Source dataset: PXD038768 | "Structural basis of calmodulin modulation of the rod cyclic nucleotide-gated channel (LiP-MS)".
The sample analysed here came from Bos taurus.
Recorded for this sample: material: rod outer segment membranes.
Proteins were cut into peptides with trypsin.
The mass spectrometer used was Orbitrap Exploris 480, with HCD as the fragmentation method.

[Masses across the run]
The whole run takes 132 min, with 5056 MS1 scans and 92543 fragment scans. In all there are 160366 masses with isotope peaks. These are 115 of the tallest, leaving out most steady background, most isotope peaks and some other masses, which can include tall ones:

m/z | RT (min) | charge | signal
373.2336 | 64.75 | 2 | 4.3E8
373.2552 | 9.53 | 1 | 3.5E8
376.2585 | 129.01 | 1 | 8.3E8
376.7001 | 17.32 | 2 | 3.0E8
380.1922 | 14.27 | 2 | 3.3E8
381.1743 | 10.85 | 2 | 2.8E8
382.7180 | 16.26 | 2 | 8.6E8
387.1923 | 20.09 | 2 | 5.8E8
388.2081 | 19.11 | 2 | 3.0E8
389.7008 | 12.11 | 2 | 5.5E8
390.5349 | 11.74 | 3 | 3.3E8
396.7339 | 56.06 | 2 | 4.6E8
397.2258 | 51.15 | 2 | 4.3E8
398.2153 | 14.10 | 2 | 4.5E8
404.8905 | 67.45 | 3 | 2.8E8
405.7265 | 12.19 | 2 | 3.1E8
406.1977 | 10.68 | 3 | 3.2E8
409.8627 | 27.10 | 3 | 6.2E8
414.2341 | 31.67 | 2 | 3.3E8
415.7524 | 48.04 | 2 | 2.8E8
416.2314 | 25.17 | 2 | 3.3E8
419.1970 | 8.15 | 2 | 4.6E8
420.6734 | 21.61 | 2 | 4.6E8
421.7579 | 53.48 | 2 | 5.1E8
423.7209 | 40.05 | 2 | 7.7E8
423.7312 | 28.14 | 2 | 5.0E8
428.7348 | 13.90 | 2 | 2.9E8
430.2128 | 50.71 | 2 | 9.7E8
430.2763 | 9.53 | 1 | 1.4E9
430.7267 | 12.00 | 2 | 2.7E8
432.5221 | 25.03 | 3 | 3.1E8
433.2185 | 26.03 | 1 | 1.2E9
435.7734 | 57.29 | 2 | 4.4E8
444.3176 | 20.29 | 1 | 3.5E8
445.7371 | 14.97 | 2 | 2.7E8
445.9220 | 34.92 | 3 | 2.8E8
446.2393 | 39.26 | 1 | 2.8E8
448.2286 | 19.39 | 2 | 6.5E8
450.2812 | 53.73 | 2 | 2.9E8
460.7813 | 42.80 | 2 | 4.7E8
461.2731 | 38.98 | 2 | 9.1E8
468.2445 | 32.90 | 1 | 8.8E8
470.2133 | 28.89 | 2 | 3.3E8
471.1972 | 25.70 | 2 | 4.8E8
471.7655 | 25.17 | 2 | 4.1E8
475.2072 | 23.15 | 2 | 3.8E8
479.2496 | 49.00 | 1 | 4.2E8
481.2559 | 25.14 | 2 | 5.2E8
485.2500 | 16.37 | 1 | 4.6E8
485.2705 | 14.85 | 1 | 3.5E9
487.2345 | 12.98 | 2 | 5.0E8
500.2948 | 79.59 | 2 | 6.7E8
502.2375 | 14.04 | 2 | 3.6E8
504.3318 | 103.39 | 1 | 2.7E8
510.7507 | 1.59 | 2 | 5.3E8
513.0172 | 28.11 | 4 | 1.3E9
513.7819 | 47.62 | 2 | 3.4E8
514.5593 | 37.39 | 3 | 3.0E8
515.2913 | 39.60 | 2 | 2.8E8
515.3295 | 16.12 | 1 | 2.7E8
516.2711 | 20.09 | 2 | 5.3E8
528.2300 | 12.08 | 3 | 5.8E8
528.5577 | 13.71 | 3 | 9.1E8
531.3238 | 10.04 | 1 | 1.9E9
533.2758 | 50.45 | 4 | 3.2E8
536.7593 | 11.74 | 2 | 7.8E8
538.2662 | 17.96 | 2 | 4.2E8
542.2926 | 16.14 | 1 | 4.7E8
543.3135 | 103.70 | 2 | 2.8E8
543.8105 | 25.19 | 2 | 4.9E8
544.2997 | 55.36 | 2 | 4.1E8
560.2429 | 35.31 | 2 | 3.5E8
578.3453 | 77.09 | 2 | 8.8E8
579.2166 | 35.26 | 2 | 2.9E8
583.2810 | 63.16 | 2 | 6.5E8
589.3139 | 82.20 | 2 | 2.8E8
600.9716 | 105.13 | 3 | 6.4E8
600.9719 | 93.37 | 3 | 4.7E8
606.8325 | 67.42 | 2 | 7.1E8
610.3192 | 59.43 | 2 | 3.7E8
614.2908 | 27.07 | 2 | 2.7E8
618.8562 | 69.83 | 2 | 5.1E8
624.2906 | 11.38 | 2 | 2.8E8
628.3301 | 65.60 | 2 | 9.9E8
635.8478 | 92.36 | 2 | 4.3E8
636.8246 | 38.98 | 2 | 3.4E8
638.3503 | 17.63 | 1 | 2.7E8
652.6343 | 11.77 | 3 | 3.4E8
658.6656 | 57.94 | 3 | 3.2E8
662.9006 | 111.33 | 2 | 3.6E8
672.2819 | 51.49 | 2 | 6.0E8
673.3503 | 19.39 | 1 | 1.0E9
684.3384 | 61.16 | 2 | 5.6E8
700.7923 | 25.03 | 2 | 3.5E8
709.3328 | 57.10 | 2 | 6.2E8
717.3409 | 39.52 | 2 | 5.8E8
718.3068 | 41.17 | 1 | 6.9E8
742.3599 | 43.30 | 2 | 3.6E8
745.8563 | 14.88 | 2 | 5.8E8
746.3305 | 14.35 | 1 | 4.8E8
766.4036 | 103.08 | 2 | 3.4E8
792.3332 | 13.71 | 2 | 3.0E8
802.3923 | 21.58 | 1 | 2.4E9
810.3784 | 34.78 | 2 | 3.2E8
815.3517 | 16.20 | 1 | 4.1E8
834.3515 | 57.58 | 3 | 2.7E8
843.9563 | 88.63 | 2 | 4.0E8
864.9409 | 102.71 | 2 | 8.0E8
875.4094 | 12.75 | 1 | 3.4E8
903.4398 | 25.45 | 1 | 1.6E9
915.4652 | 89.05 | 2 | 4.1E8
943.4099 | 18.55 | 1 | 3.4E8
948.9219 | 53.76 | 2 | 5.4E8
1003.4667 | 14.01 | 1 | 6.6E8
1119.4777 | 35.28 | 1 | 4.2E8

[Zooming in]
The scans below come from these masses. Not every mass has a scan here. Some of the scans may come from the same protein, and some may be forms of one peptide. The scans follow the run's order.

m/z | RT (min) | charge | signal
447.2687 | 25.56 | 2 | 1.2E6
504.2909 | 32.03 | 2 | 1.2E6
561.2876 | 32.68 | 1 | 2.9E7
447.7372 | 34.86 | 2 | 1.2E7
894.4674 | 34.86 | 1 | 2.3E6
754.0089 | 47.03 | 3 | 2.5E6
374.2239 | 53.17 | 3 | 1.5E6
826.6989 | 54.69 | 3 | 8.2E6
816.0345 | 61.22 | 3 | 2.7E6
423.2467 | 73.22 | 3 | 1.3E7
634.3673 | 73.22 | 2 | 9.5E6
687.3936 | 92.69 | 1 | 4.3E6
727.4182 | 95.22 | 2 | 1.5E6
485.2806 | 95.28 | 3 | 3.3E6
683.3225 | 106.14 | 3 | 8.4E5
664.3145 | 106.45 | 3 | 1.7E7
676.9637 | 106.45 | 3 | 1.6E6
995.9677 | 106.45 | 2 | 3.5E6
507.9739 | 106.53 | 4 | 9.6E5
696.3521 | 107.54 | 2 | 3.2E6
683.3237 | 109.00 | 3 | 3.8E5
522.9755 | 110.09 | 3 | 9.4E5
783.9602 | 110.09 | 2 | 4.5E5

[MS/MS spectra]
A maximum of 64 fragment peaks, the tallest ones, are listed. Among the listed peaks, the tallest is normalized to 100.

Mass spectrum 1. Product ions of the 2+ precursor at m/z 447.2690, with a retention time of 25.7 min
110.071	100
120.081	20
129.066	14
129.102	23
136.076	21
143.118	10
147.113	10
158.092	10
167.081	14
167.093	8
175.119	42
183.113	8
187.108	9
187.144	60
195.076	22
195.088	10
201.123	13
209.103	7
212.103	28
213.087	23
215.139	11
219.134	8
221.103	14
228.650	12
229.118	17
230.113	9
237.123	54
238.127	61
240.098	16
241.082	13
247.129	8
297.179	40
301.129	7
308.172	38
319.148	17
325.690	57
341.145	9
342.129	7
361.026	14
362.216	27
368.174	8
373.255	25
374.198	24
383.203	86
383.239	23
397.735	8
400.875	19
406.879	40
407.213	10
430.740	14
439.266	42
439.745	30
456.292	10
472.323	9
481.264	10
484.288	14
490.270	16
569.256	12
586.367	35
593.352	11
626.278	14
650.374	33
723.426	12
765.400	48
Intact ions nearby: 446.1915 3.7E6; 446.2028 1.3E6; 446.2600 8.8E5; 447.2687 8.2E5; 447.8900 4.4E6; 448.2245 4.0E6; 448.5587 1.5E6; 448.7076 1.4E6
Sequence: VAHNAILR 99%
Peak labels: 110.071 = immonium H; 238.127 = b5-H2O^2; 175.119 = y1; 308.172 = b3; 586.367 = y5; 362.216 = y6^2; 723.426 = y6; 158.092 = y1-NH3; 143.118 = a2; 472.323 = y4; 397.735 = y7^2; 247.129 = b5^2

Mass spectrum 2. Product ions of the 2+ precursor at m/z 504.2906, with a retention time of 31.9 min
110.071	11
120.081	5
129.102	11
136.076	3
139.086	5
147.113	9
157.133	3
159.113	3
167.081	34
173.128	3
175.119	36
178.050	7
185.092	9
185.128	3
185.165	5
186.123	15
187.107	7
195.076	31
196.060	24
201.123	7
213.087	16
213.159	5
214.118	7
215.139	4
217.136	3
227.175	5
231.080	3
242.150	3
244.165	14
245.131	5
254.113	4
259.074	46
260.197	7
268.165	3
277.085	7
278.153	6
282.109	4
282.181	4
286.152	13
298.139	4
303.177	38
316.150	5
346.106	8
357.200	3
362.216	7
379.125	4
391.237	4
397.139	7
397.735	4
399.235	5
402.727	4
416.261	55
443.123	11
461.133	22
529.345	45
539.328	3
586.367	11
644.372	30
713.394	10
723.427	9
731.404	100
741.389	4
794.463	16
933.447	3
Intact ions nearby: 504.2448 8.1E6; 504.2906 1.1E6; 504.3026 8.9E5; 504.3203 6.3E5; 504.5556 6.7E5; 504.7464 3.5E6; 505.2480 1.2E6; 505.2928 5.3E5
Against scan 1, this peptide measures about 114.04 Da heavier. Shared peaks include that scan's y1, y5, y6, y6^2 and y7^2.
Sequence: NVAHNAILR 50%
Peak labels: 175.119 = y1; 794.463 = y7; 186.123 = a2; 586.367 = y5; 110.071 = immonium H; 723.427 = y6; 362.216 = y6^2; 214.118 = b2; 397.735 = y7^2

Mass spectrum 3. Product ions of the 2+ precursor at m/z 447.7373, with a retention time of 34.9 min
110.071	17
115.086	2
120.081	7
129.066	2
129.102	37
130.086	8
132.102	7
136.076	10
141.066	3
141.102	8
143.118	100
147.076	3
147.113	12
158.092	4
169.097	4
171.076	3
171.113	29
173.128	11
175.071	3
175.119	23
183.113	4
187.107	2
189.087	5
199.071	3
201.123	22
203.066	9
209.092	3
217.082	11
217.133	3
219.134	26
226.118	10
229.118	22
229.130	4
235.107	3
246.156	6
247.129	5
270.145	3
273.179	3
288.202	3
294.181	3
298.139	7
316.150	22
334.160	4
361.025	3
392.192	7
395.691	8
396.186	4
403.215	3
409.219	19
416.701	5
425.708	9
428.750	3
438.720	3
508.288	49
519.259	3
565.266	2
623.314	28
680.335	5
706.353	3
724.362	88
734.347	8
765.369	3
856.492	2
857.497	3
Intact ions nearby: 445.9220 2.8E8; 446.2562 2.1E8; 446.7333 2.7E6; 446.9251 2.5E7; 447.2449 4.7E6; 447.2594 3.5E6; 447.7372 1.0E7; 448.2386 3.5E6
Sequence: AVTDVYAR 99%
Peak labels: 143.118 = a2; 724.362 = y6; 508.288 = y4; 171.113 = b2; 623.314 = y5; 175.119 = y1; 201.123 = int. VT; 316.150 = int. VTD; 409.219 = y3; 173.128 = int. VT-CO; 217.082 = int. TD; 136.076 = immonium Y; 392.192 = y3-NH3; 298.139 = int. VTD-H2O; 246.156 = y2; 189.087 = int. TD-CO; 229.130 = y2-NH3; 158.092 = y1-NH3; 183.113 = int. VT-H2O; 199.071 = int. TD-H2O; 403.215 = y7-H2O^2; 235.107 = int. YA; 706.353 = y6-H2O

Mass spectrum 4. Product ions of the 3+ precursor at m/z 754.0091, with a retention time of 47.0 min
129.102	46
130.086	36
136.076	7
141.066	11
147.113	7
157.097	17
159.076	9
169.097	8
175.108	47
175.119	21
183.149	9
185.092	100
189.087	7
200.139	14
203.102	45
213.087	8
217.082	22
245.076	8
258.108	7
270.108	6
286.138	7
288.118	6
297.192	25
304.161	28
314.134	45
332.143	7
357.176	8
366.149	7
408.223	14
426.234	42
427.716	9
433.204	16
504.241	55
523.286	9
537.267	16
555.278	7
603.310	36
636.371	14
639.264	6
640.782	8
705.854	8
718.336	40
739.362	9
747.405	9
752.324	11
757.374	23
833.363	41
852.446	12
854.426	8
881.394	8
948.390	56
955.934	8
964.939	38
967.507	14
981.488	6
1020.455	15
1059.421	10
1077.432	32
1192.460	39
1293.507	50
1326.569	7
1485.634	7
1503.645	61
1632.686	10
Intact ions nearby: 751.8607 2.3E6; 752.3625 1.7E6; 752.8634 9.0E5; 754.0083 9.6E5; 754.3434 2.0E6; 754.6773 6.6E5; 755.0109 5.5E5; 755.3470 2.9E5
Sequence: TTEPAKEPITDEDDDVAEER 99%
Peak labels: 185.092 = b2-H2O; 1503.645 = y13; 948.390 = y8; 504.241 = y4; 1293.507 = y11; 175.108 = a2; 314.134 = b3-H2O; 203.102 = b2; 426.234 = int. EPAK; 833.363 = y7; 718.336 = y6; 1192.460 = y10; 964.939 = y17^2; 603.310 = y5; 1077.432 = y9; 304.161 = y2; 297.192 = int. PAK; 757.374 = b7; 217.082 = int. TD; 175.119 = y1; 433.204 = y3; 1020.455 = y18-H2O^2; 200.139 = int. AK; 967.507 = b9; 636.371 = int. PAKEPI; 752.324 = y13^2; 1059.421 = y9-H2O; 1632.686 = y14; 739.362 = b7-H2O; 523.286 = int. PAKEP; 427.716 = b8^2; 169.097 = int. PA; 854.426 = b8; 245.076 = int. DE; 955.934 = y17-H2O^2; 286.138 = int. DVA; 1485.634 = y13-H2O; 189.087 = int. TD-CO; 332.143 = b3

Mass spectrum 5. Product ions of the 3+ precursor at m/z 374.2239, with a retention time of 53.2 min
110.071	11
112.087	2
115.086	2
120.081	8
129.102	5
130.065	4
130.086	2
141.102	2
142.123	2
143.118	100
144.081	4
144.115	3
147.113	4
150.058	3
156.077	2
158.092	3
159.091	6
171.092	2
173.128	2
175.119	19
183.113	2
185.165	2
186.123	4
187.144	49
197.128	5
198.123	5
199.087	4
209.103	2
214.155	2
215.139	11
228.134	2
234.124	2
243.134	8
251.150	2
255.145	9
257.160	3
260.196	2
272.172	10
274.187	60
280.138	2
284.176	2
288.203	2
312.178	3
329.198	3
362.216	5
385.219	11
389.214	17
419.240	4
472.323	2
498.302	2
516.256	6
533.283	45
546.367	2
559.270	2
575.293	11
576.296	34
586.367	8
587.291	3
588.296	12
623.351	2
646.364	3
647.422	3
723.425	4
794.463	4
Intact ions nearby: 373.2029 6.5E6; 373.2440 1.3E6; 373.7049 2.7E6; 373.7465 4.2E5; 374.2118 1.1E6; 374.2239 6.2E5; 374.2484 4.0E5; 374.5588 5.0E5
Against scan 1, this peptide measures about 227.13 Da heavier. Recurring here: scan 1's y1, y4, y5, y6 and y6^2.
Sequence: LNVAHNAILR 90%
Peak labels: 175.119 = y1; 110.071 = immonium H; 586.367 = y5; 362.216 = y6^2; 794.463 = y7; 723.425 = y6; 158.092 = y1-NH3; 472.323 = y4; 288.203 = y2; 228.134 = b2; 112.087 = immonium R-NH3

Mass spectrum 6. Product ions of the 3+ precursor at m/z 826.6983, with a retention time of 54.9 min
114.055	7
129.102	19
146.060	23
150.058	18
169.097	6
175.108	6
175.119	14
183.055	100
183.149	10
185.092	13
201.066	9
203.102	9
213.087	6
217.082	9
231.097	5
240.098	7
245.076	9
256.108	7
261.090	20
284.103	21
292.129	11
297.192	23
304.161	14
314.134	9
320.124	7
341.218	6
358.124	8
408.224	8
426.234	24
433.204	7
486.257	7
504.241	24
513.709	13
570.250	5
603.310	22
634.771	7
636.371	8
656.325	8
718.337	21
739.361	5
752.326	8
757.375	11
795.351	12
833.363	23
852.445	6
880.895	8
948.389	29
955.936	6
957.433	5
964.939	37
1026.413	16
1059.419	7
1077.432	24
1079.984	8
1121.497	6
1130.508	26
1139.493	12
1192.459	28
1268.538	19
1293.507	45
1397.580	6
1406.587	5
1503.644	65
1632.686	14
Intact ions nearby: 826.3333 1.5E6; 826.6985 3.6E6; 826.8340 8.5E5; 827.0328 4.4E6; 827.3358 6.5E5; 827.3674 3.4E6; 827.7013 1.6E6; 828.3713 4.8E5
Against scan 4, the neutral mass is about 218.07 Da heavier. The peaks in common include scan 4's y8, y9, y10, y11, y13, y13^2, y14 and y17^2.
Sequence: W(+31.99)TTEPAKEPITDEDDDVAEER 90%
Peak labels: 1503.644 = y13; 1293.507 = y11; 964.939 = y17^2; 948.389 = y8; 1192.459 = y10; 1130.508 = y20^2; 504.241 = y4; 1077.432 = y9; 426.234 = int. EPAK; 297.192 = int. PAK; 833.363 = y7; 603.310 = y5; 718.337 = y6; 304.161 = y2; 1632.686 = y14; 175.119 = y1; 185.092 = int. TT-H2O; 292.129 = a2; 203.102 = int. TT; 245.076 = int. DE; 217.082 = int. TD; 752.326 = y13^2; 1079.984 = y19^2; 636.371 = int. PAKEPI; 320.124 = b2; 1059.419 = y9-H2O; 433.204 = y3; 1121.497 = y20-H2O^2; 955.936 = y17-H2O^2; 169.097 = int. PA; 175.108 = int. TT-CO; 213.087 = int. TE-H2O; 1406.587 = y12; 957.433 = b8-H2O; 231.097 = int. TE

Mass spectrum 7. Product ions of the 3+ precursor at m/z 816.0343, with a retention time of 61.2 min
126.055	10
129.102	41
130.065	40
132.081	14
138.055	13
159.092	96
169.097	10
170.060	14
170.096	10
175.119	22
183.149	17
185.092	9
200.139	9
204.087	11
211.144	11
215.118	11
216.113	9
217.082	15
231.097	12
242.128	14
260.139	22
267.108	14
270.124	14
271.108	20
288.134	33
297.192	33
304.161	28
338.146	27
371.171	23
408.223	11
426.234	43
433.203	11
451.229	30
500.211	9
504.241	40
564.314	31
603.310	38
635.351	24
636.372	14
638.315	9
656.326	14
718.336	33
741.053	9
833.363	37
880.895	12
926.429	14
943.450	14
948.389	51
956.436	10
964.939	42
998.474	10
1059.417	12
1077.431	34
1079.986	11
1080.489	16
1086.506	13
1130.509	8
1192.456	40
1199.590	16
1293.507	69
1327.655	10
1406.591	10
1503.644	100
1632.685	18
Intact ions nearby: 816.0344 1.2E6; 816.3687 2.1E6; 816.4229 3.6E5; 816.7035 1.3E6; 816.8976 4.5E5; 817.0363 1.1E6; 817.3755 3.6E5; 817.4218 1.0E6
Relative to scan 6, the neutral mass is about 31.99 Da lighter. Shared peaks include that scan's y10, y11, y12, y13, y14, y17^2, y19^2 and y20^2. Moved by the same mass: that scan's b2 to 288.134.
Sequence: WTTEPAKEPITDEDDDVAEER 99%
Peak labels: 1503.644 = y13; 159.092 = immonium W; 1293.507 = y11; 948.389 = y8; 426.234 = int. EPAK; 964.939 = y17^2; 504.241 = y4; 1192.456 = y10; 603.310 = y5; 833.363 = y7; 1077.431 = y9; 718.336 = y6; 288.134 = b2; 297.192 = int. PAK; 304.161 = y2; 371.171 = b3-H2O; 175.119 = y1; 260.139 = a2; 1632.685 = y14; 183.149 = int. PI-CO; 1080.489 = y19^2 13C; 217.082 = int. TD; 943.450 = b8; 270.124 = b2-H2O; 926.429 = b8-NH3; 636.372 = int. PAKEPI; 880.895 = y15^2; 1059.417 = y9-H2O; 231.097 = int. TE; 433.203 = y3; 211.144 = int. PI; 1079.986 = y19^2; 1406.591 = y12; 169.097 = int. PA; 200.139 = int. AK; 500.211 = b4-H2O; 1130.509 = y20^2

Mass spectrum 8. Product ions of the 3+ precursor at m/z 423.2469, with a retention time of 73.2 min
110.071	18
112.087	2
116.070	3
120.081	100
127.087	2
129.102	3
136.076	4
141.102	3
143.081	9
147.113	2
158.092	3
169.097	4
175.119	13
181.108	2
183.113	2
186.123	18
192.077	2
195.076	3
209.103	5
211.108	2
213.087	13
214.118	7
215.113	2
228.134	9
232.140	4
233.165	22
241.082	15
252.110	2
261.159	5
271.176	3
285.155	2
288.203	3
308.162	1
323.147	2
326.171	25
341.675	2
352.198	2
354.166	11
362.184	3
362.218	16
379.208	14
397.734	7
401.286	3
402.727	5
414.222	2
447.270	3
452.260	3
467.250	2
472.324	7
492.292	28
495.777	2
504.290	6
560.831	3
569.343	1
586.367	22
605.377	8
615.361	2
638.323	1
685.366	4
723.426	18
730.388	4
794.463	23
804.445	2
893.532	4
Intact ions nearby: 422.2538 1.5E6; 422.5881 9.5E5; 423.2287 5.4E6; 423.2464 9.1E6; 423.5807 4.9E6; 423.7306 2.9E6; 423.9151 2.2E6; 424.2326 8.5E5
Relative to scan 5, this peptide measures about 147.07 Da heavier. The peaks in common include that scan's y1, y2, y4, y5, y6, y6^2 and y7.
Sequence: FLNVAHNAILR 99%
Peak labels: 120.081 = immonium F; 794.463 = y7; 233.165 = a2; 586.367 = y5; 186.123 = int. NV-CO; 110.071 = immonium H; 723.426 = y6; 362.218 = y6^2; 175.119 = y1; 228.134 = int. LN; 397.734 = y7^2; 214.118 = int. NV; 472.324 = y4; 504.290 = y9^2; 209.103 = int. AH; 261.159 = b2; 893.532 = y8; 158.092 = y1-NH3; 447.270 = y8^2; 560.831 = y10^2; 271.176 = y2-NH3; 288.203 = y2; 401.286 = y3; 495.777 = y9-NH3^2; 181.108 = int. AH-CO; 252.110 = int. HN; 323.147 = int. AHN; 285.155 = int. NVA; 112.087 = immonium R-NH3; 569.343 = y5-NH3

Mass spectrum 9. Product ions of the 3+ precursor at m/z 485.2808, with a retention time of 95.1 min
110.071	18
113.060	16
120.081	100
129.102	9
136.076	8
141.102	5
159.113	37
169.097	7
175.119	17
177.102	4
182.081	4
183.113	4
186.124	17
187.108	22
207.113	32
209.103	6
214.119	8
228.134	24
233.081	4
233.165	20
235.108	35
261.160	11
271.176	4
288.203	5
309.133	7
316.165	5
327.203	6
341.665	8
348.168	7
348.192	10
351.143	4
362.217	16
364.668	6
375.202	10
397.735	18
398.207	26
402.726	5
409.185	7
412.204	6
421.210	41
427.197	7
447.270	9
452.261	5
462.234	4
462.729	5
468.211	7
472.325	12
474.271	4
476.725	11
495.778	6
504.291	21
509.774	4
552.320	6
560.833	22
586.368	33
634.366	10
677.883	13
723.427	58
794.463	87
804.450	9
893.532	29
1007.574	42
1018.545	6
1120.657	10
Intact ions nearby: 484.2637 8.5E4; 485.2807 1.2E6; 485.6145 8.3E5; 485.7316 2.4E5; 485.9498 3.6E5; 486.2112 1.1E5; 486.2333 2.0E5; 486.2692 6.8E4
Relative to scan 8, this peptide measures about 186.10 Da heavier. The peaks in common include that scan's y6, y6^2, y7, y7^2, y8, y8^2, y9^2 and y10^2.
Sequence: VSFLNVAHNAILR 99%
Peak labels: 120.081 = immonium F; 794.463 = y7; 723.427 = y6; 1007.574 = y9; 159.113 = a2; 235.108 = int. SF; 586.368 = y5; 207.113 = int. SF-CO; 893.532 = y8; 228.134 = int. LN; 560.833 = y10^2; 187.108 = b2; 504.291 = y9^2; 233.165 = int. FL-CO; 397.735 = y7^2; 110.071 = immonium H; 175.119 = y1; 186.124 = int. NV-CO; 362.217 = y6^2; 677.883 = y12^2; 472.325 = y4; 261.160 = int. FL; 1120.657 = y10; 348.192 = int. SFL; 634.366 = y11^2; 375.202 = int. FLN; 447.270 = y8^2; 214.119 = int. NV; 169.097 = b2-H2O; 552.320 = y10-NH3^2; 209.103 = int. AH; 495.778 = y9-NH3^2; 327.203 = int. LNV; 288.203 = y2; 316.165 = b3-H2O; 452.261 = y12^3; 474.271 = int. FLNV; 271.176 = y2-NH3; 462.234 = int. SFLN

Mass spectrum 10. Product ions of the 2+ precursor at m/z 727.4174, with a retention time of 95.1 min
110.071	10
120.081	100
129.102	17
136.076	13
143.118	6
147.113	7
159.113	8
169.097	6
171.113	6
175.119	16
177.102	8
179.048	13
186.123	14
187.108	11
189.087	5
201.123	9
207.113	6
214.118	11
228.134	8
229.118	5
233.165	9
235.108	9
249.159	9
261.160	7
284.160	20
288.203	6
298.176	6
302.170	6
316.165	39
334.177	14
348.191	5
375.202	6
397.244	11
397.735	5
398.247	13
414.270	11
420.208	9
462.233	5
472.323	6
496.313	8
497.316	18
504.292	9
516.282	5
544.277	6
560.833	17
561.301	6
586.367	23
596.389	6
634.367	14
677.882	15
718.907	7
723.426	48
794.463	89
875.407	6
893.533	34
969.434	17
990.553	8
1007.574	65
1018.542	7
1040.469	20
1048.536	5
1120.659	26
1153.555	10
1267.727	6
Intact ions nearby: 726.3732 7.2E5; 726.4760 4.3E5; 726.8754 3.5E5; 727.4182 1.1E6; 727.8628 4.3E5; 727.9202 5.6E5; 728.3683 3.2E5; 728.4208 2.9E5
Same neutral mass as scan 9, in a different charge state and at about the same time. Shared peaks include that scan's y7^2, y8, y9, y9^2, y10, y10^2, y11^2 and y12^2.
Sequence: VSFLNVAHNAILR 99%
Peak labels: 120.081 = immonium F; 794.463 = y7; 1007.574 = y9; 723.426 = y6; 316.165 = b3-H2O; 893.533 = y8; 1120.659 = y10; 586.367 = y5; 560.833 = y10^2; 175.119 = y1; 677.882 = y12^2; 334.177 = b3; 634.367 = y11^2; 186.123 = int. NV-CO; 187.108 = b2; 214.118 = int. NV; 110.071 = immonium H; 235.108 = int. SF; 504.292 = y9^2; 233.165 = int. FL-CO; 159.113 = a2; 990.553 = y9-NH3; 228.134 = int. LN; 261.160 = int. FL; 718.907 = parent-NH3^2; 169.097 = b2-H2O; 1267.727 = y11; 544.277 = b5-NH3; 207.113 = int. SF-CO; 375.202 = int. FLN; 288.203 = y2; 472.323 = y4; 143.118 = int. VA-CO; 561.301 = b5; 171.113 = int. VA; 397.735 = y7^2; 348.191 = int. SFL; 462.233 = int. SFLN

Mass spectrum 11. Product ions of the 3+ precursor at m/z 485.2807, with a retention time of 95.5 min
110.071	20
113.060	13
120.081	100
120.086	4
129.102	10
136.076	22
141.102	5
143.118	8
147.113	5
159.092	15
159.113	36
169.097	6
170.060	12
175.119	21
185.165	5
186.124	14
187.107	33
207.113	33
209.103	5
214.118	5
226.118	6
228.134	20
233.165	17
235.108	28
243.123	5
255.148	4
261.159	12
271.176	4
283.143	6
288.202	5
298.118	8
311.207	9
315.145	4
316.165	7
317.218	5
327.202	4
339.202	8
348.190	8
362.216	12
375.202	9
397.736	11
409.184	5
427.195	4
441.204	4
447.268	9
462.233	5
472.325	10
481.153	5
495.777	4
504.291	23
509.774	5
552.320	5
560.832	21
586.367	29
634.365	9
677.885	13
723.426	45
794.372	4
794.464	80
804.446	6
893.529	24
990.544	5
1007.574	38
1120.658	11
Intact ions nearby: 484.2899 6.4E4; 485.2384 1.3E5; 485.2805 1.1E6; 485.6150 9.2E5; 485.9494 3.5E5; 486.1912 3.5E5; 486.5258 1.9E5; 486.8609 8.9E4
The same neutral mass as scan 10, in a different charge state and at about the same time. Recurring here: that scan's y7^2, y8, y9, y9^2, y10, y10^2, y11^2 and y12^2.
Sequence: VSFLNVAHNAILR 99%
Peak labels: 120.081 = immonium F; 794.464 = y7; 723.426 = y6; 1007.574 = y9; 159.113 = a2; 187.107 = b2; 207.113 = int. SF-CO; 586.367 = y5; 235.108 = int. SF; 893.529 = y8; 504.291 = y9^2; 560.832 = y10^2; 175.119 = y1; 228.134 = int. LN; 110.071 = immonium H; 233.165 = int. FL-CO; 186.124 = int. NV-CO; 677.885 = y12^2; 362.216 = y6^2; 261.159 = int. FL; 397.736 = y7^2; 1120.658 = y10; 472.325 = y4; 634.365 = y11^2; 375.202 = int. FLN; 348.190 = int. SFL; 316.165 = b3-H2O; 169.097 = b2-H2O; 288.202 = y2; 990.544 = y9-NH3; 209.103 = int. AH; 462.233 = int. SFLN; 214.118 = int. NV; 552.320 = y10-NH3^2; 327.202 = int. LNV; 495.777 = y9-NH3^2; 271.176 = y2-NH3

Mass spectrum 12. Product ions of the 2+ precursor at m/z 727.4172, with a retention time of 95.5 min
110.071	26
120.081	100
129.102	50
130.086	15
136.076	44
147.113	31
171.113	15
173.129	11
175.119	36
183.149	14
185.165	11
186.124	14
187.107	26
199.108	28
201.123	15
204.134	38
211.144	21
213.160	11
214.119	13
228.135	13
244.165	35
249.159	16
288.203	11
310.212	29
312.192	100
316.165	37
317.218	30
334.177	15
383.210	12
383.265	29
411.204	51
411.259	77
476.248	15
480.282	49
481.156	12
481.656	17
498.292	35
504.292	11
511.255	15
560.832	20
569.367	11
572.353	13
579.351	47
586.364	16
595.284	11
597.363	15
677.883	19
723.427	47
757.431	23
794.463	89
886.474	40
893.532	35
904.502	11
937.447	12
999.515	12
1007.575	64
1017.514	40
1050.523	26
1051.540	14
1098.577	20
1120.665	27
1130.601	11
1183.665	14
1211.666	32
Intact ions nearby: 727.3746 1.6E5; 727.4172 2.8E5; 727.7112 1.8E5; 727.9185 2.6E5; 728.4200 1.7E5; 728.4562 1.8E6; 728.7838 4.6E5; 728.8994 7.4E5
The same precursor as scan 10 and at about the same time. Shared peaks include that scan's y6, y7, y8, y9, y9^2, y10, y10^2 and y12^2.
Sequence: VSFLNVAHNAILR 99%
Peak labels: 120.081 = immonium F; 794.463 = y7; 1007.575 = y9; 723.427 = y6; 316.165 = b3-H2O; 175.119 = y1; 893.532 = y8; 1120.665 = y10; 110.071 = immonium H; 187.107 = b2; 560.832 = y10^2; 677.883 = y12^2; 586.364 = y5; 334.177 = b3; 288.203 = y2; 504.292 = y9^2

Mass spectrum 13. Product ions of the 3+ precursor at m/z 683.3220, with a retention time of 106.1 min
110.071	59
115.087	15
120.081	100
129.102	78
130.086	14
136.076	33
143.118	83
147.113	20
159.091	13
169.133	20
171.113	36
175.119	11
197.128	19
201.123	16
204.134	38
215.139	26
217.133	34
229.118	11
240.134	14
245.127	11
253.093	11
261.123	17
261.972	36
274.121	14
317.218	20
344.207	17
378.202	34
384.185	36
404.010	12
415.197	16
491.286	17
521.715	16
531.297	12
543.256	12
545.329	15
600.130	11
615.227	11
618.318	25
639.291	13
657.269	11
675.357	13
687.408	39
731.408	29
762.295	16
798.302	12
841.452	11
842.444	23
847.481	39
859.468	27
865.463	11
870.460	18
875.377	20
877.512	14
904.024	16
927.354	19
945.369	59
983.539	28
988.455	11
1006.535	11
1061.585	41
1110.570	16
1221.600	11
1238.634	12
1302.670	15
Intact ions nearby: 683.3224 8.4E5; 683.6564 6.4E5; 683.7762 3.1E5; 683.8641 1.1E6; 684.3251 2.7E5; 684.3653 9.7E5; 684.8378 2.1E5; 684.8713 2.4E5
Sequence: (+57.02)-FGEEHSSNPFQWDLIGK 45% / FGEEH(+57.02)SSNPFQWDLIGK 20%
The doubt is over which residue is modified.
Peak labels for the first candidate: 120.081 = immonium F; 129.102 = y1-H2O; 110.071 = immonium H; 945.369 = b8; 204.134 = y2; 731.408 = y6; 859.468 = y7; 842.444 = y7-NH3; 147.113 = y1; 317.218 = y3; 927.354 = b8-H2O; 415.197 = int. WDL; 521.715 = b9^2; 545.329 = y5; 130.086 = y1-NH3; 159.091 = immonium W; 543.256 = int. QWDL; 1006.535 = y8; 841.452 = y7-H2O

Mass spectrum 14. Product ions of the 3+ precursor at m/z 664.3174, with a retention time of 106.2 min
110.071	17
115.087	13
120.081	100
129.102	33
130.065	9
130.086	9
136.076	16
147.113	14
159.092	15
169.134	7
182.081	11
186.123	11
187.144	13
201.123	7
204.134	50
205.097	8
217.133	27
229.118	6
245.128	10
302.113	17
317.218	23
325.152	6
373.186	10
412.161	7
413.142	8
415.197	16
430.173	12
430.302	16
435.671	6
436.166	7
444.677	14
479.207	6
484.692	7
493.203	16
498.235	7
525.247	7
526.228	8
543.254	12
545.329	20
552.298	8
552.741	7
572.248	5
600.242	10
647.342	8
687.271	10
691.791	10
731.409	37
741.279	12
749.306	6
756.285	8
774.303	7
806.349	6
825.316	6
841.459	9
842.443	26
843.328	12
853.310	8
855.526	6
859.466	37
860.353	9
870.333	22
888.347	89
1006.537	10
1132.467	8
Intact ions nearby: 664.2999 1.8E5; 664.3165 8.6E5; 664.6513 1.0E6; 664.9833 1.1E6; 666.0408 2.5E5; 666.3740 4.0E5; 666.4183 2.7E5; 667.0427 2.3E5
Sequence: FGEEHSSNPFQWDLIGK 99%
Peak labels: 120.081 = immonium F; 888.347 = b8; 204.134 = y2; 731.409 = y6; 859.466 = y7; 129.102 = y1-H2O; 217.133 = int. PF-CO; 842.443 = y7-NH3; 317.218 = y3; 870.333 = b8-H2O; 545.329 = y5; 302.113 = int. WD; 110.071 = immonium H; 430.302 = y4; 415.197 = int. WDL; 493.203 = b9^2; 159.092 = immonium W; 147.113 = y1; 444.677 = b8^2; 430.173 = int. QWD; 543.254 = int. QWDL; 186.123 = y2-H2O; 600.242 = b5; 687.271 = b6; 245.128 = int. PF; 373.186 = int. PFQ; 1006.537 = y8; 860.353 = a8; 841.459 = y7-H2O; 130.086 = y1-NH3; 552.298 = y9^2; 205.097 = b2; 1132.467 = b10; 436.166 = b8-NH3^2; 774.303 = b7; 201.123 = int. DL-CO; 484.692 = b9-NH3^2; 229.118 = int. DL; 435.671 = b8-H2O^2; 572.248 = a5

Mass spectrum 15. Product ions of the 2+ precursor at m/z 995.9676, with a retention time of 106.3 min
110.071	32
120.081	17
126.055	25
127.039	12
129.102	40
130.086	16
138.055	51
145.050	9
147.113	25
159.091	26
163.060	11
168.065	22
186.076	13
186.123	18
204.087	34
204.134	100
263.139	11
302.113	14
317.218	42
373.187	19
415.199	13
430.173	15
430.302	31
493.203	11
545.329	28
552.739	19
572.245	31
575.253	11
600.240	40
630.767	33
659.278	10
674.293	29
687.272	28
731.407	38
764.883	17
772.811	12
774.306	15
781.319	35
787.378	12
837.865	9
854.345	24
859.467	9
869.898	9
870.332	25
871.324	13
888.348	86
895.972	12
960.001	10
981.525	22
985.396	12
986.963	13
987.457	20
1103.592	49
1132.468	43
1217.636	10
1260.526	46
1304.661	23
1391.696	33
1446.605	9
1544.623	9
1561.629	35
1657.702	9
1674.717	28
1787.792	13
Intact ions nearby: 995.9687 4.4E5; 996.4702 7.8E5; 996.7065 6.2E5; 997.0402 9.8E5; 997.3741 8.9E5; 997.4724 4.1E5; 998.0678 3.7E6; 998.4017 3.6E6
The same neutral mass as scan 14, in a different charge state and at about the same time. The peaks in common include that scan's b10, y1, y2, y3, y4, y5, y6 and y7.
Sequence: FGEEHSSNPFQWDLIGK 99%
Peak labels: 204.134 = y2; 888.348 = b8; 1103.592 = y9; 1260.526 = b11; 1132.468 = b10; 317.218 = y3; 600.240 = b5; 129.102 = y1-H2O; 731.407 = y6; 781.319 = b13^2; 1561.629 = b13; 630.767 = b11^2; 1391.696 = y12; 110.071 = immonium H; 572.245 = a5; 430.302 = y4; 674.293 = int. PFQWD; 545.329 = y5; 687.272 = b6; 1674.717 = b14; 159.091 = immonium W; 147.113 = y1; 870.332 = b8-H2O; 1304.661 = y11; 987.457 = parent-NH3^2; 373.187 = int. PFQ; 186.123 = y2-H2O; 764.883 = y13^2; 120.081 = immonium F; 130.086 = y1-NH3; 430.173 = int. QWD; 774.306 = b7; 302.113 = int. WD; 871.324 = b8-NH3; 986.963 = parent-H2O^2; 1787.792 = b15; 415.199 = int. WDL; 772.811 = b13-NH3^2; 985.396 = b9; 787.378 = int. PFQWDL; 493.203 = b9^2; 659.278 = a6; 1217.636 = y10; 837.865 = b14^2; 1657.702 = b14-NH3; 1446.605 = b12; 859.467 = y7

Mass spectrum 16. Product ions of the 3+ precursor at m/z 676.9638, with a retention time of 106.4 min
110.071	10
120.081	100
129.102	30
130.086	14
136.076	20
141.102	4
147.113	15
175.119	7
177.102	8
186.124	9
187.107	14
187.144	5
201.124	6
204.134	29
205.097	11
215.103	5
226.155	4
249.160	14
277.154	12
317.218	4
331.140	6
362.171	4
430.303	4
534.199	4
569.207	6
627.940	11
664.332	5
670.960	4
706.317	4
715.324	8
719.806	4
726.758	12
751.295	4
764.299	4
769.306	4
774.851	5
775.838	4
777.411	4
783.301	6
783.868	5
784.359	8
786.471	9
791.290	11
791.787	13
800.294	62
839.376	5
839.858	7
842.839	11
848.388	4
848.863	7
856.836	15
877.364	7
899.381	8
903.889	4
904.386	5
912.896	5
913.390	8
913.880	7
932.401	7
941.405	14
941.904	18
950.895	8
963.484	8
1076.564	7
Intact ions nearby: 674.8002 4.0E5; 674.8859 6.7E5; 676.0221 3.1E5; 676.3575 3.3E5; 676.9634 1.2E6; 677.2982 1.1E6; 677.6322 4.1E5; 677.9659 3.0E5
Relative to scan 14, this peptide measures about 37.94 Da heavier. The peaks in common include scan 14's b2, y1, y2, y3 and y4.
Sequence: FGEEHSSNPFQWDLIGK + a calcium ion in place of two protons (+37.947 Da) (site open) 90%
Peak labels: 120.081 = immonium F; 800.294 = b13^2; 129.102 = y1-H2O; 204.134 = y2; 941.904 = y16^2 13C; 147.113 = y1; 856.836 = b14^2; 187.107 = y2-NH3; 941.405 = y16^2; 130.086 = y1-NH3; 791.787 = b13-NH3^2; 791.290 = b13-H2O^2; 205.097 = b2; 627.940 = y16^3; 110.071 = immonium H; 186.124 = y2-H2O; 715.324 = y12^2; 913.390 = y15^2 13C; 177.102 = a2; 839.858 = y14-NH3^2; 932.401 = y16-H2O^2; 839.376 = y14-H2O^2; 774.851 = y13-H2O^2; 904.386 = y15-H2O^2 13C; 912.896 = y15^2; 706.317 = y12-H2O^2; 670.960 = parent-H2O^3; 317.218 = y3; 903.889 = y15-H2O^2; 430.303 = y4

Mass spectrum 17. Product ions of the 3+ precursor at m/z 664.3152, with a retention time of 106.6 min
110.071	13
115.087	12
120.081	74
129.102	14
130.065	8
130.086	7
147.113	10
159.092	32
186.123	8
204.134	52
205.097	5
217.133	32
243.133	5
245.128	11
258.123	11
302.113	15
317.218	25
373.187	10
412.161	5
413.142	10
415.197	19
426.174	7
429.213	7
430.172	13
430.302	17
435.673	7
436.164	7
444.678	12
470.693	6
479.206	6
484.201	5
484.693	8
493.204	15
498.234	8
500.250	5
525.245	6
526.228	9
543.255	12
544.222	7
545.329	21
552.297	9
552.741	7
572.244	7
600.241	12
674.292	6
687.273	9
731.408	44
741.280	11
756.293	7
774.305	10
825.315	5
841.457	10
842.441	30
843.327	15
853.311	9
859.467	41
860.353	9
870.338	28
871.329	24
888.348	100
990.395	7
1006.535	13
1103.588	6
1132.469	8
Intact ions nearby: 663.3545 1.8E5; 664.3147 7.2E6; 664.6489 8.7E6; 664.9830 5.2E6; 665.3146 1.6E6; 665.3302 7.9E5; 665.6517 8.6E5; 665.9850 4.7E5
Same neutral mass as scan 15, in a different charge state and at about the same time. Recurring here: scan 15's y1, y2, y3, y4, y5, y6, y7 and y9.
Sequence: FGEEHSSNPFQWDLIGK 99%
Peak labels: 888.348 = b8; 120.081 = immonium F; 204.134 = y2; 731.408 = y6; 859.467 = y7; 159.092 = immonium W; 217.133 = int. PF-CO; 842.441 = y7-NH3; 870.338 = b8-H2O; 317.218 = y3; 871.329 = b8-NH3; 545.329 = y5; 415.197 = int. WDL; 430.302 = y4; 302.113 = int. WD; 493.204 = b9^2; 129.102 = y1-H2O; 110.071 = immonium H; 1006.535 = y8; 430.172 = int. QWD; 543.255 = int. QWDL; 444.678 = b8^2; 600.241 = b5; 245.128 = int. PF; 373.187 = int. PFQ; 774.305 = b7; 841.457 = y7-H2O; 147.113 = y1; 860.353 = a8; 687.273 = b6; 552.297 = y9^2; 186.123 = y2-H2O; 1132.469 = b10; 484.693 = b9-NH3^2; 572.244 = a5; 756.293 = b7-H2O; 436.164 = b8-NH3^2; 426.174 = int. HSSN; 130.086 = y1-NH3; 435.673 = b8-H2O^2; 674.292 = int. PFQWD; 1103.588 = y9; 205.097 = b2; 484.201 = b9-H2O^2

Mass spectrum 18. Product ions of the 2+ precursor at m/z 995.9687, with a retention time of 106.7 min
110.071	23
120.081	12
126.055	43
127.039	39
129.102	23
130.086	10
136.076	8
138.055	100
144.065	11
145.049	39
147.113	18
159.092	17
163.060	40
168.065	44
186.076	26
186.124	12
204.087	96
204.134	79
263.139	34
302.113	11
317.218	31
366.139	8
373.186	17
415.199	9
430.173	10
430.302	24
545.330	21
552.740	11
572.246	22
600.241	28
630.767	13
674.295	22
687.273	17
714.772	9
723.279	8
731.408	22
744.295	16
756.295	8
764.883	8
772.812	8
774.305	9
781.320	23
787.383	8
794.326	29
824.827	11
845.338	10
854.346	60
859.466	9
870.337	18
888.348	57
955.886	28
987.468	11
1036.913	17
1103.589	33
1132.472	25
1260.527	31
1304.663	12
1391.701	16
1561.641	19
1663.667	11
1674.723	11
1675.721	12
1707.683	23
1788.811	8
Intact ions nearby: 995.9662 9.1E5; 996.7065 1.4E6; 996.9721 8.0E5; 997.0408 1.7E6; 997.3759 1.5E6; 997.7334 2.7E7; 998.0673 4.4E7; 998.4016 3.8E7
The same neutral mass as scan 17, at another charge and at about the same time. The peaks in common include scan 17's y1, y2, y3, y4, y5, y6, y7 and y9.
Sequence: FGEEHSSNPFQWDLIGK 99%
Peak labels: 204.134 = y2; 888.348 = b8; 1103.589 = y9; 1260.527 = b11; 317.218 = y3; 600.241 = b5; 1132.472 = b10; 430.302 = y4; 110.071 = immonium H; 129.102 = y1-H2O; 781.320 = b13^2; 731.408 = y6; 674.295 = int. PFQWD; 572.246 = a5; 545.330 = y5; 1561.641 = b13; 870.337 = b8-H2O; 147.113 = y1; 687.273 = b6; 159.092 = immonium W; 373.186 = int. PFQ; 1391.701 = y12; 630.767 = b11^2; 186.124 = y2-H2O; 120.081 = immonium F; 1675.721 = b14 13C; 1304.663 = y11; 302.113 = int. WD; 1674.723 = b14; 130.086 = y1-NH3; 430.173 = int. QWD; 774.305 = b7; 415.199 = int. WDL; 859.466 = y7; 756.295 = b7-H2O; 764.883 = y13^2; 772.812 = b13-NH3^2

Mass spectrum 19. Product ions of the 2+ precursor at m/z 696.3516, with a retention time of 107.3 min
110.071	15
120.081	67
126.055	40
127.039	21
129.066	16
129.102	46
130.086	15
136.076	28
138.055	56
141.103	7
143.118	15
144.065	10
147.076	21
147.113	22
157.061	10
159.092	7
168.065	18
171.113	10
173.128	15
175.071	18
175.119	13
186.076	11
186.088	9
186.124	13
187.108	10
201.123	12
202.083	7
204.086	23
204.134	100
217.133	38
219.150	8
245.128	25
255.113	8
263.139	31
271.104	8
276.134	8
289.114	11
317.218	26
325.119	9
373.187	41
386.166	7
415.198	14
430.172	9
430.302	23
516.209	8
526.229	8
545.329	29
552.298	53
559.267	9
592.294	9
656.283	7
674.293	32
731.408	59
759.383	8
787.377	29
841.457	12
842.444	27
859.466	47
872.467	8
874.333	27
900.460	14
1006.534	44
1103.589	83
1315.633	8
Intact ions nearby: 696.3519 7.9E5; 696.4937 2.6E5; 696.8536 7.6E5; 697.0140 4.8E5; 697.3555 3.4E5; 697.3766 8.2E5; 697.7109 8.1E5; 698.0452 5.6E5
Compared with scan 15, this peptide measures about 599.23 Da lighter. Shared peaks include that scan's y1, y2, y3, y4, y5, y6, y7 and y9. Shifted by that mass: that scan's b7 to 175.071 (b2 here), b8 to 289.114 (b3 here), b9 to 386.166 (b4 here).
Sequence: SSNPFQWDLIGK 99%
Peak labels: 204.134 = y2; 1103.589 = y9; 120.081 = immonium F; 731.408 = y6; 552.298 = y9^2; 859.466 = y7; 129.102 = y1-H2O; 1006.534 = y8; 373.187 = int. PFQ; 217.133 = int. PF-CO; 674.293 = int. PFQWD; 545.329 = y5; 787.377 = int. PFQWDL; 842.444 = y7-NH3; 317.218 = y3; 245.128 = int. PF; 430.302 = y4; 147.113 = y1; 147.076 = a2; 175.071 = b2; 143.118 = int. IG-CO; 130.086 = y1-NH3; 415.198 = int. WDL; 186.124 = y2-H2O; 841.457 = y7-H2O; 289.114 = b3; 187.108 = y2-NH3; 171.113 = int. IG; 157.061 = b2-H2O; 430.172 = int. QWD; 559.267 = int. PFQW; 271.104 = b3-H2O; 276.134 = int. FQ; 516.209 = b5-NH3; 202.083 = int. SN; 159.092 = immonium W; 386.166 = b4

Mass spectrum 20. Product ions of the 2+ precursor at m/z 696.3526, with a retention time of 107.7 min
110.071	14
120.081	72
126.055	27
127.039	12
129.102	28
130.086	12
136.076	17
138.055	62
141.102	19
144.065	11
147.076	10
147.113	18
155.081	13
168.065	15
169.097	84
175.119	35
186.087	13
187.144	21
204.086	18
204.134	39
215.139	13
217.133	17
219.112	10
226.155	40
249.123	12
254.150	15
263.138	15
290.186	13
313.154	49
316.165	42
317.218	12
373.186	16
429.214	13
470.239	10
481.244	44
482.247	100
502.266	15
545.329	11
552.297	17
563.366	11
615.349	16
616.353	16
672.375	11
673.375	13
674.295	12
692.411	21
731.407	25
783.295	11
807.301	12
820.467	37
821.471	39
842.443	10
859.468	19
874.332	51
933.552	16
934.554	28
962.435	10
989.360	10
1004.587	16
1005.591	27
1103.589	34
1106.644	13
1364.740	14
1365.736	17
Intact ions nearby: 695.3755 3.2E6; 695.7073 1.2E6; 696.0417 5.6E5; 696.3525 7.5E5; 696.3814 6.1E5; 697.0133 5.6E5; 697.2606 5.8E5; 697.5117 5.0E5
Same precursor as scan 19 and at about the same time. Recurring here: that scan's y1, y2, y3, y5, y6, y7, y9 and y9^2.
Sequence: SSNPFQWDLIGK 99%
Peak labels: 120.081 = immonium F; 204.134 = y2; 1103.589 = y9; 129.102 = y1-H2O; 731.407 = y6; 859.468 = y7; 147.113 = y1; 552.297 = y9^2; 130.086 = y1-NH3; 317.218 = y3; 545.329 = y5; 842.443 = y7-NH3; 147.076 = a2

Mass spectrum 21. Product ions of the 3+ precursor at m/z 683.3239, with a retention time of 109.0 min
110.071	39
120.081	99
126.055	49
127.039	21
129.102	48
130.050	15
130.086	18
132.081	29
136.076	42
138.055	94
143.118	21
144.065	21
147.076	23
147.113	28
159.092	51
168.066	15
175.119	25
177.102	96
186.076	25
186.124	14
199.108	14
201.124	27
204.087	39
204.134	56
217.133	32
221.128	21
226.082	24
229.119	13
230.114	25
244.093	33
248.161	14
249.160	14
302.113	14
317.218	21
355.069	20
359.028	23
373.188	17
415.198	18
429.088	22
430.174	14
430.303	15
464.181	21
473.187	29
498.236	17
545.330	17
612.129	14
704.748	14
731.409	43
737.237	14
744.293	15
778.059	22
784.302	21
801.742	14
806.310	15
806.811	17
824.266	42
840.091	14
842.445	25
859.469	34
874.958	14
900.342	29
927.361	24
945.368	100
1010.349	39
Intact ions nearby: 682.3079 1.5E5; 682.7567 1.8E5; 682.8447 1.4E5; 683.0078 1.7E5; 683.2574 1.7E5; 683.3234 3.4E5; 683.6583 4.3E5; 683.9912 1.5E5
Sequence: (+57.02)-FGEEHSSNPFQWDLIGK 45% / FGEEH(+57.02)SSNPFQWDLIGK 20%
The doubt is over which residue is modified.
Peak labels for the first candidate: 945.368 = b8; 120.081 = immonium F; 177.102 = a1; 204.134 = y2; 159.092 = immonium W; 129.102 = y1-H2O; 731.409 = y6; 110.071 = immonium H; 859.469 = y7; 473.187 = b8^2; 147.113 = y1; 842.445 = y7-NH3; 927.361 = b8-H2O; 317.218 = y3; 464.181 = b8-H2O^2; 130.086 = y1-NH3; 415.198 = int. WDL; 373.188 = int. PFQ; 545.330 = y5; 430.303 = y4; 744.293 = b6; 430.174 = int. QWD; 186.124 = y2-H2O

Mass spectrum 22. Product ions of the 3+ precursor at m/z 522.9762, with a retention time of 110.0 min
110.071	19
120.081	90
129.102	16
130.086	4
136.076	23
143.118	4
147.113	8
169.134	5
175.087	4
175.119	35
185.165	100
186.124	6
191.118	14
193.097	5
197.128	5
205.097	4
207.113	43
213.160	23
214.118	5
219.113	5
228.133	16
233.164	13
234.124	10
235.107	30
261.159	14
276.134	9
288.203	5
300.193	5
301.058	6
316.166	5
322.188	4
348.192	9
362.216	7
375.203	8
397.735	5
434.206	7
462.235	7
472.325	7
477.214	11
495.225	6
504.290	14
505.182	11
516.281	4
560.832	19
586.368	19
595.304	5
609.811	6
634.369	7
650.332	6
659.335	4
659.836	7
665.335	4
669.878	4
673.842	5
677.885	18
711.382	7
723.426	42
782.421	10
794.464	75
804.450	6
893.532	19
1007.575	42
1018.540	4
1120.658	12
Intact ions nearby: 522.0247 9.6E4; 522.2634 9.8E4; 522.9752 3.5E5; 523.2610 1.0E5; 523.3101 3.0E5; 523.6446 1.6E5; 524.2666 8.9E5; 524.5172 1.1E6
Compared with scan 9, the neutral mass is about 113.09 Da heavier. Recurring here: scan 9's y7^2, y8, y9, y9^2, y10, y10^2, y11^2 and y12^2. Shifted by that mass: scan 9's b2 to 300.193 (b3 here).
Sequence: LVSFLNVAHNAILR 99%
Peak labels: 185.165 = a2; 120.081 = immonium F; 794.464 = y7; 207.113 = int. SF-CO; 723.426 = y6; 1007.575 = y9; 175.119 = y1; 235.107 = int. SF; 213.160 = b2; 893.532 = y8; 110.071 = immonium H; 560.832 = y10^2; 586.368 = y5; 677.885 = y12^2; 228.133 = int. LN; 261.159 = int. FL; 504.290 = y9^2; 233.164 = int. FL-CO; 1120.658 = y10; 348.192 = int. SFL; 375.203 = int. FLN; 462.235 = int. SFLN; 362.216 = y6^2; 472.325 = y4; 634.369 = y11^2; 186.124 = int. NV-CO; 214.118 = int. NV; 288.203 = y2; 300.193 = b3; 397.735 = y7^2

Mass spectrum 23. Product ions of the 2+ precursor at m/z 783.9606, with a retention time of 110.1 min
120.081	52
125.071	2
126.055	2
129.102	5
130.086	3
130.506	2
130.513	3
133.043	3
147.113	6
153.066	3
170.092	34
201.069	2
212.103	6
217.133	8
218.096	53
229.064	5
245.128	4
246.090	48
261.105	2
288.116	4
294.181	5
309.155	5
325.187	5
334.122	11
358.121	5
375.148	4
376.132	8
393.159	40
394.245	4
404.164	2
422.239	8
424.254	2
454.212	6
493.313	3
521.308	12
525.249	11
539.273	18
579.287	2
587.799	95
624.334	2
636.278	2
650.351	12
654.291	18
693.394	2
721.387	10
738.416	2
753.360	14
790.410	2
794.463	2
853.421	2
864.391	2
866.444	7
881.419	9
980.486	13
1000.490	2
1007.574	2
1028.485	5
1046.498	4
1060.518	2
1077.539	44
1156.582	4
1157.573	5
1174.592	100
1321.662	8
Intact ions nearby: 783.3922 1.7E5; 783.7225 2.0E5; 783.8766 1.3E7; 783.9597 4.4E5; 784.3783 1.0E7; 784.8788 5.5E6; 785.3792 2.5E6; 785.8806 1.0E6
Sequence: LVSFLNVAHNAILR 25%
Peak labels: 120.081 = immonium F; 1007.574 = y9; 794.463 = y7

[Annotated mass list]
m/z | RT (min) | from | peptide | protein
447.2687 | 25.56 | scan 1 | VAHNAILR | ABCA4
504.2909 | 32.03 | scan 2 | NVAHNAILR (uncertain) | ABCA4, if the peptide is right
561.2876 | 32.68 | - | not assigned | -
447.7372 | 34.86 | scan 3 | AVTDVYAR | ABCA4
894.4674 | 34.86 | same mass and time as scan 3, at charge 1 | AVTDVYAR | ABCA4
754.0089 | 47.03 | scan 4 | TTEPAKEPITDEDDDVAEER | ABCA4
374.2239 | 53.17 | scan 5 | LNVAHNAILR | ABCA4
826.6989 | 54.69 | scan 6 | W(+31.99)TTEPAKEPITDEDDDVAEER | ABCA4
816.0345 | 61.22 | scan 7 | WTTEPAKEPITDEDDDVAEER | ABCA4
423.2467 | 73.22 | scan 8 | FLNVAHNAILR | ABCA4
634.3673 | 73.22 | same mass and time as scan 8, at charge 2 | FLNVAHNAILR | ABCA4
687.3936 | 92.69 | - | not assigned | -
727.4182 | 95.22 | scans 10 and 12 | VSFLNVAHNAILR | ABCA4
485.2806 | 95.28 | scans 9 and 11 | VSFLNVAHNAILR | ABCA4
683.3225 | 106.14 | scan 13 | (+57.02)-FGEEHSSNPFQWDLIGK (only a guess) | ABCA4, if the peptide is right
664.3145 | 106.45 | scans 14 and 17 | FGEEHSSNPFQWDLIGK | ABCA4
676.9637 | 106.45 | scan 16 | FGEEHSSNPFQWDLIGK with a calcium ion in place of two protons (+37.947 Da) (unlocalised) | ABCA4
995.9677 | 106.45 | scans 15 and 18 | FGEEHSSNPFQWDLIGK | ABCA4
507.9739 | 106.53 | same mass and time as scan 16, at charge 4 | FGEEHSSNPFQWDLIGK plus a calcium ion in place of two protons (+37.947 Da), site not determined | ABCA4
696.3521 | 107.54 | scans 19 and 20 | SSNPFQWDLIGK | ABCA4
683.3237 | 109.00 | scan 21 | (+57.02)-FGEEHSSNPFQWDLIGK (only a guess) | ABCA4, if the peptide is right
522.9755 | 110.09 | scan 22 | LVSFLNVAHNAILR | ABCA4
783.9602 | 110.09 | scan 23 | LVSFLNVAHNAILR (only a guess) | ABCA4, if the peptide is right

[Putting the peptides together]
- Scans 1, 3, 4, 5, 6, 7, 8, 9, 10, 11, 12, 14, 15, 16, 17, 18, 19, 20 and 22: 10 peptides of Retinal-specific phospholipid-transporting ATPase ABCA4 (ABCA4, F1MWM0). These scans cover residues 1625-1638, 1851-1875 and 1903-1923 of its 2281 residues. Scans 2, 13, 21 and 23 may belong here too.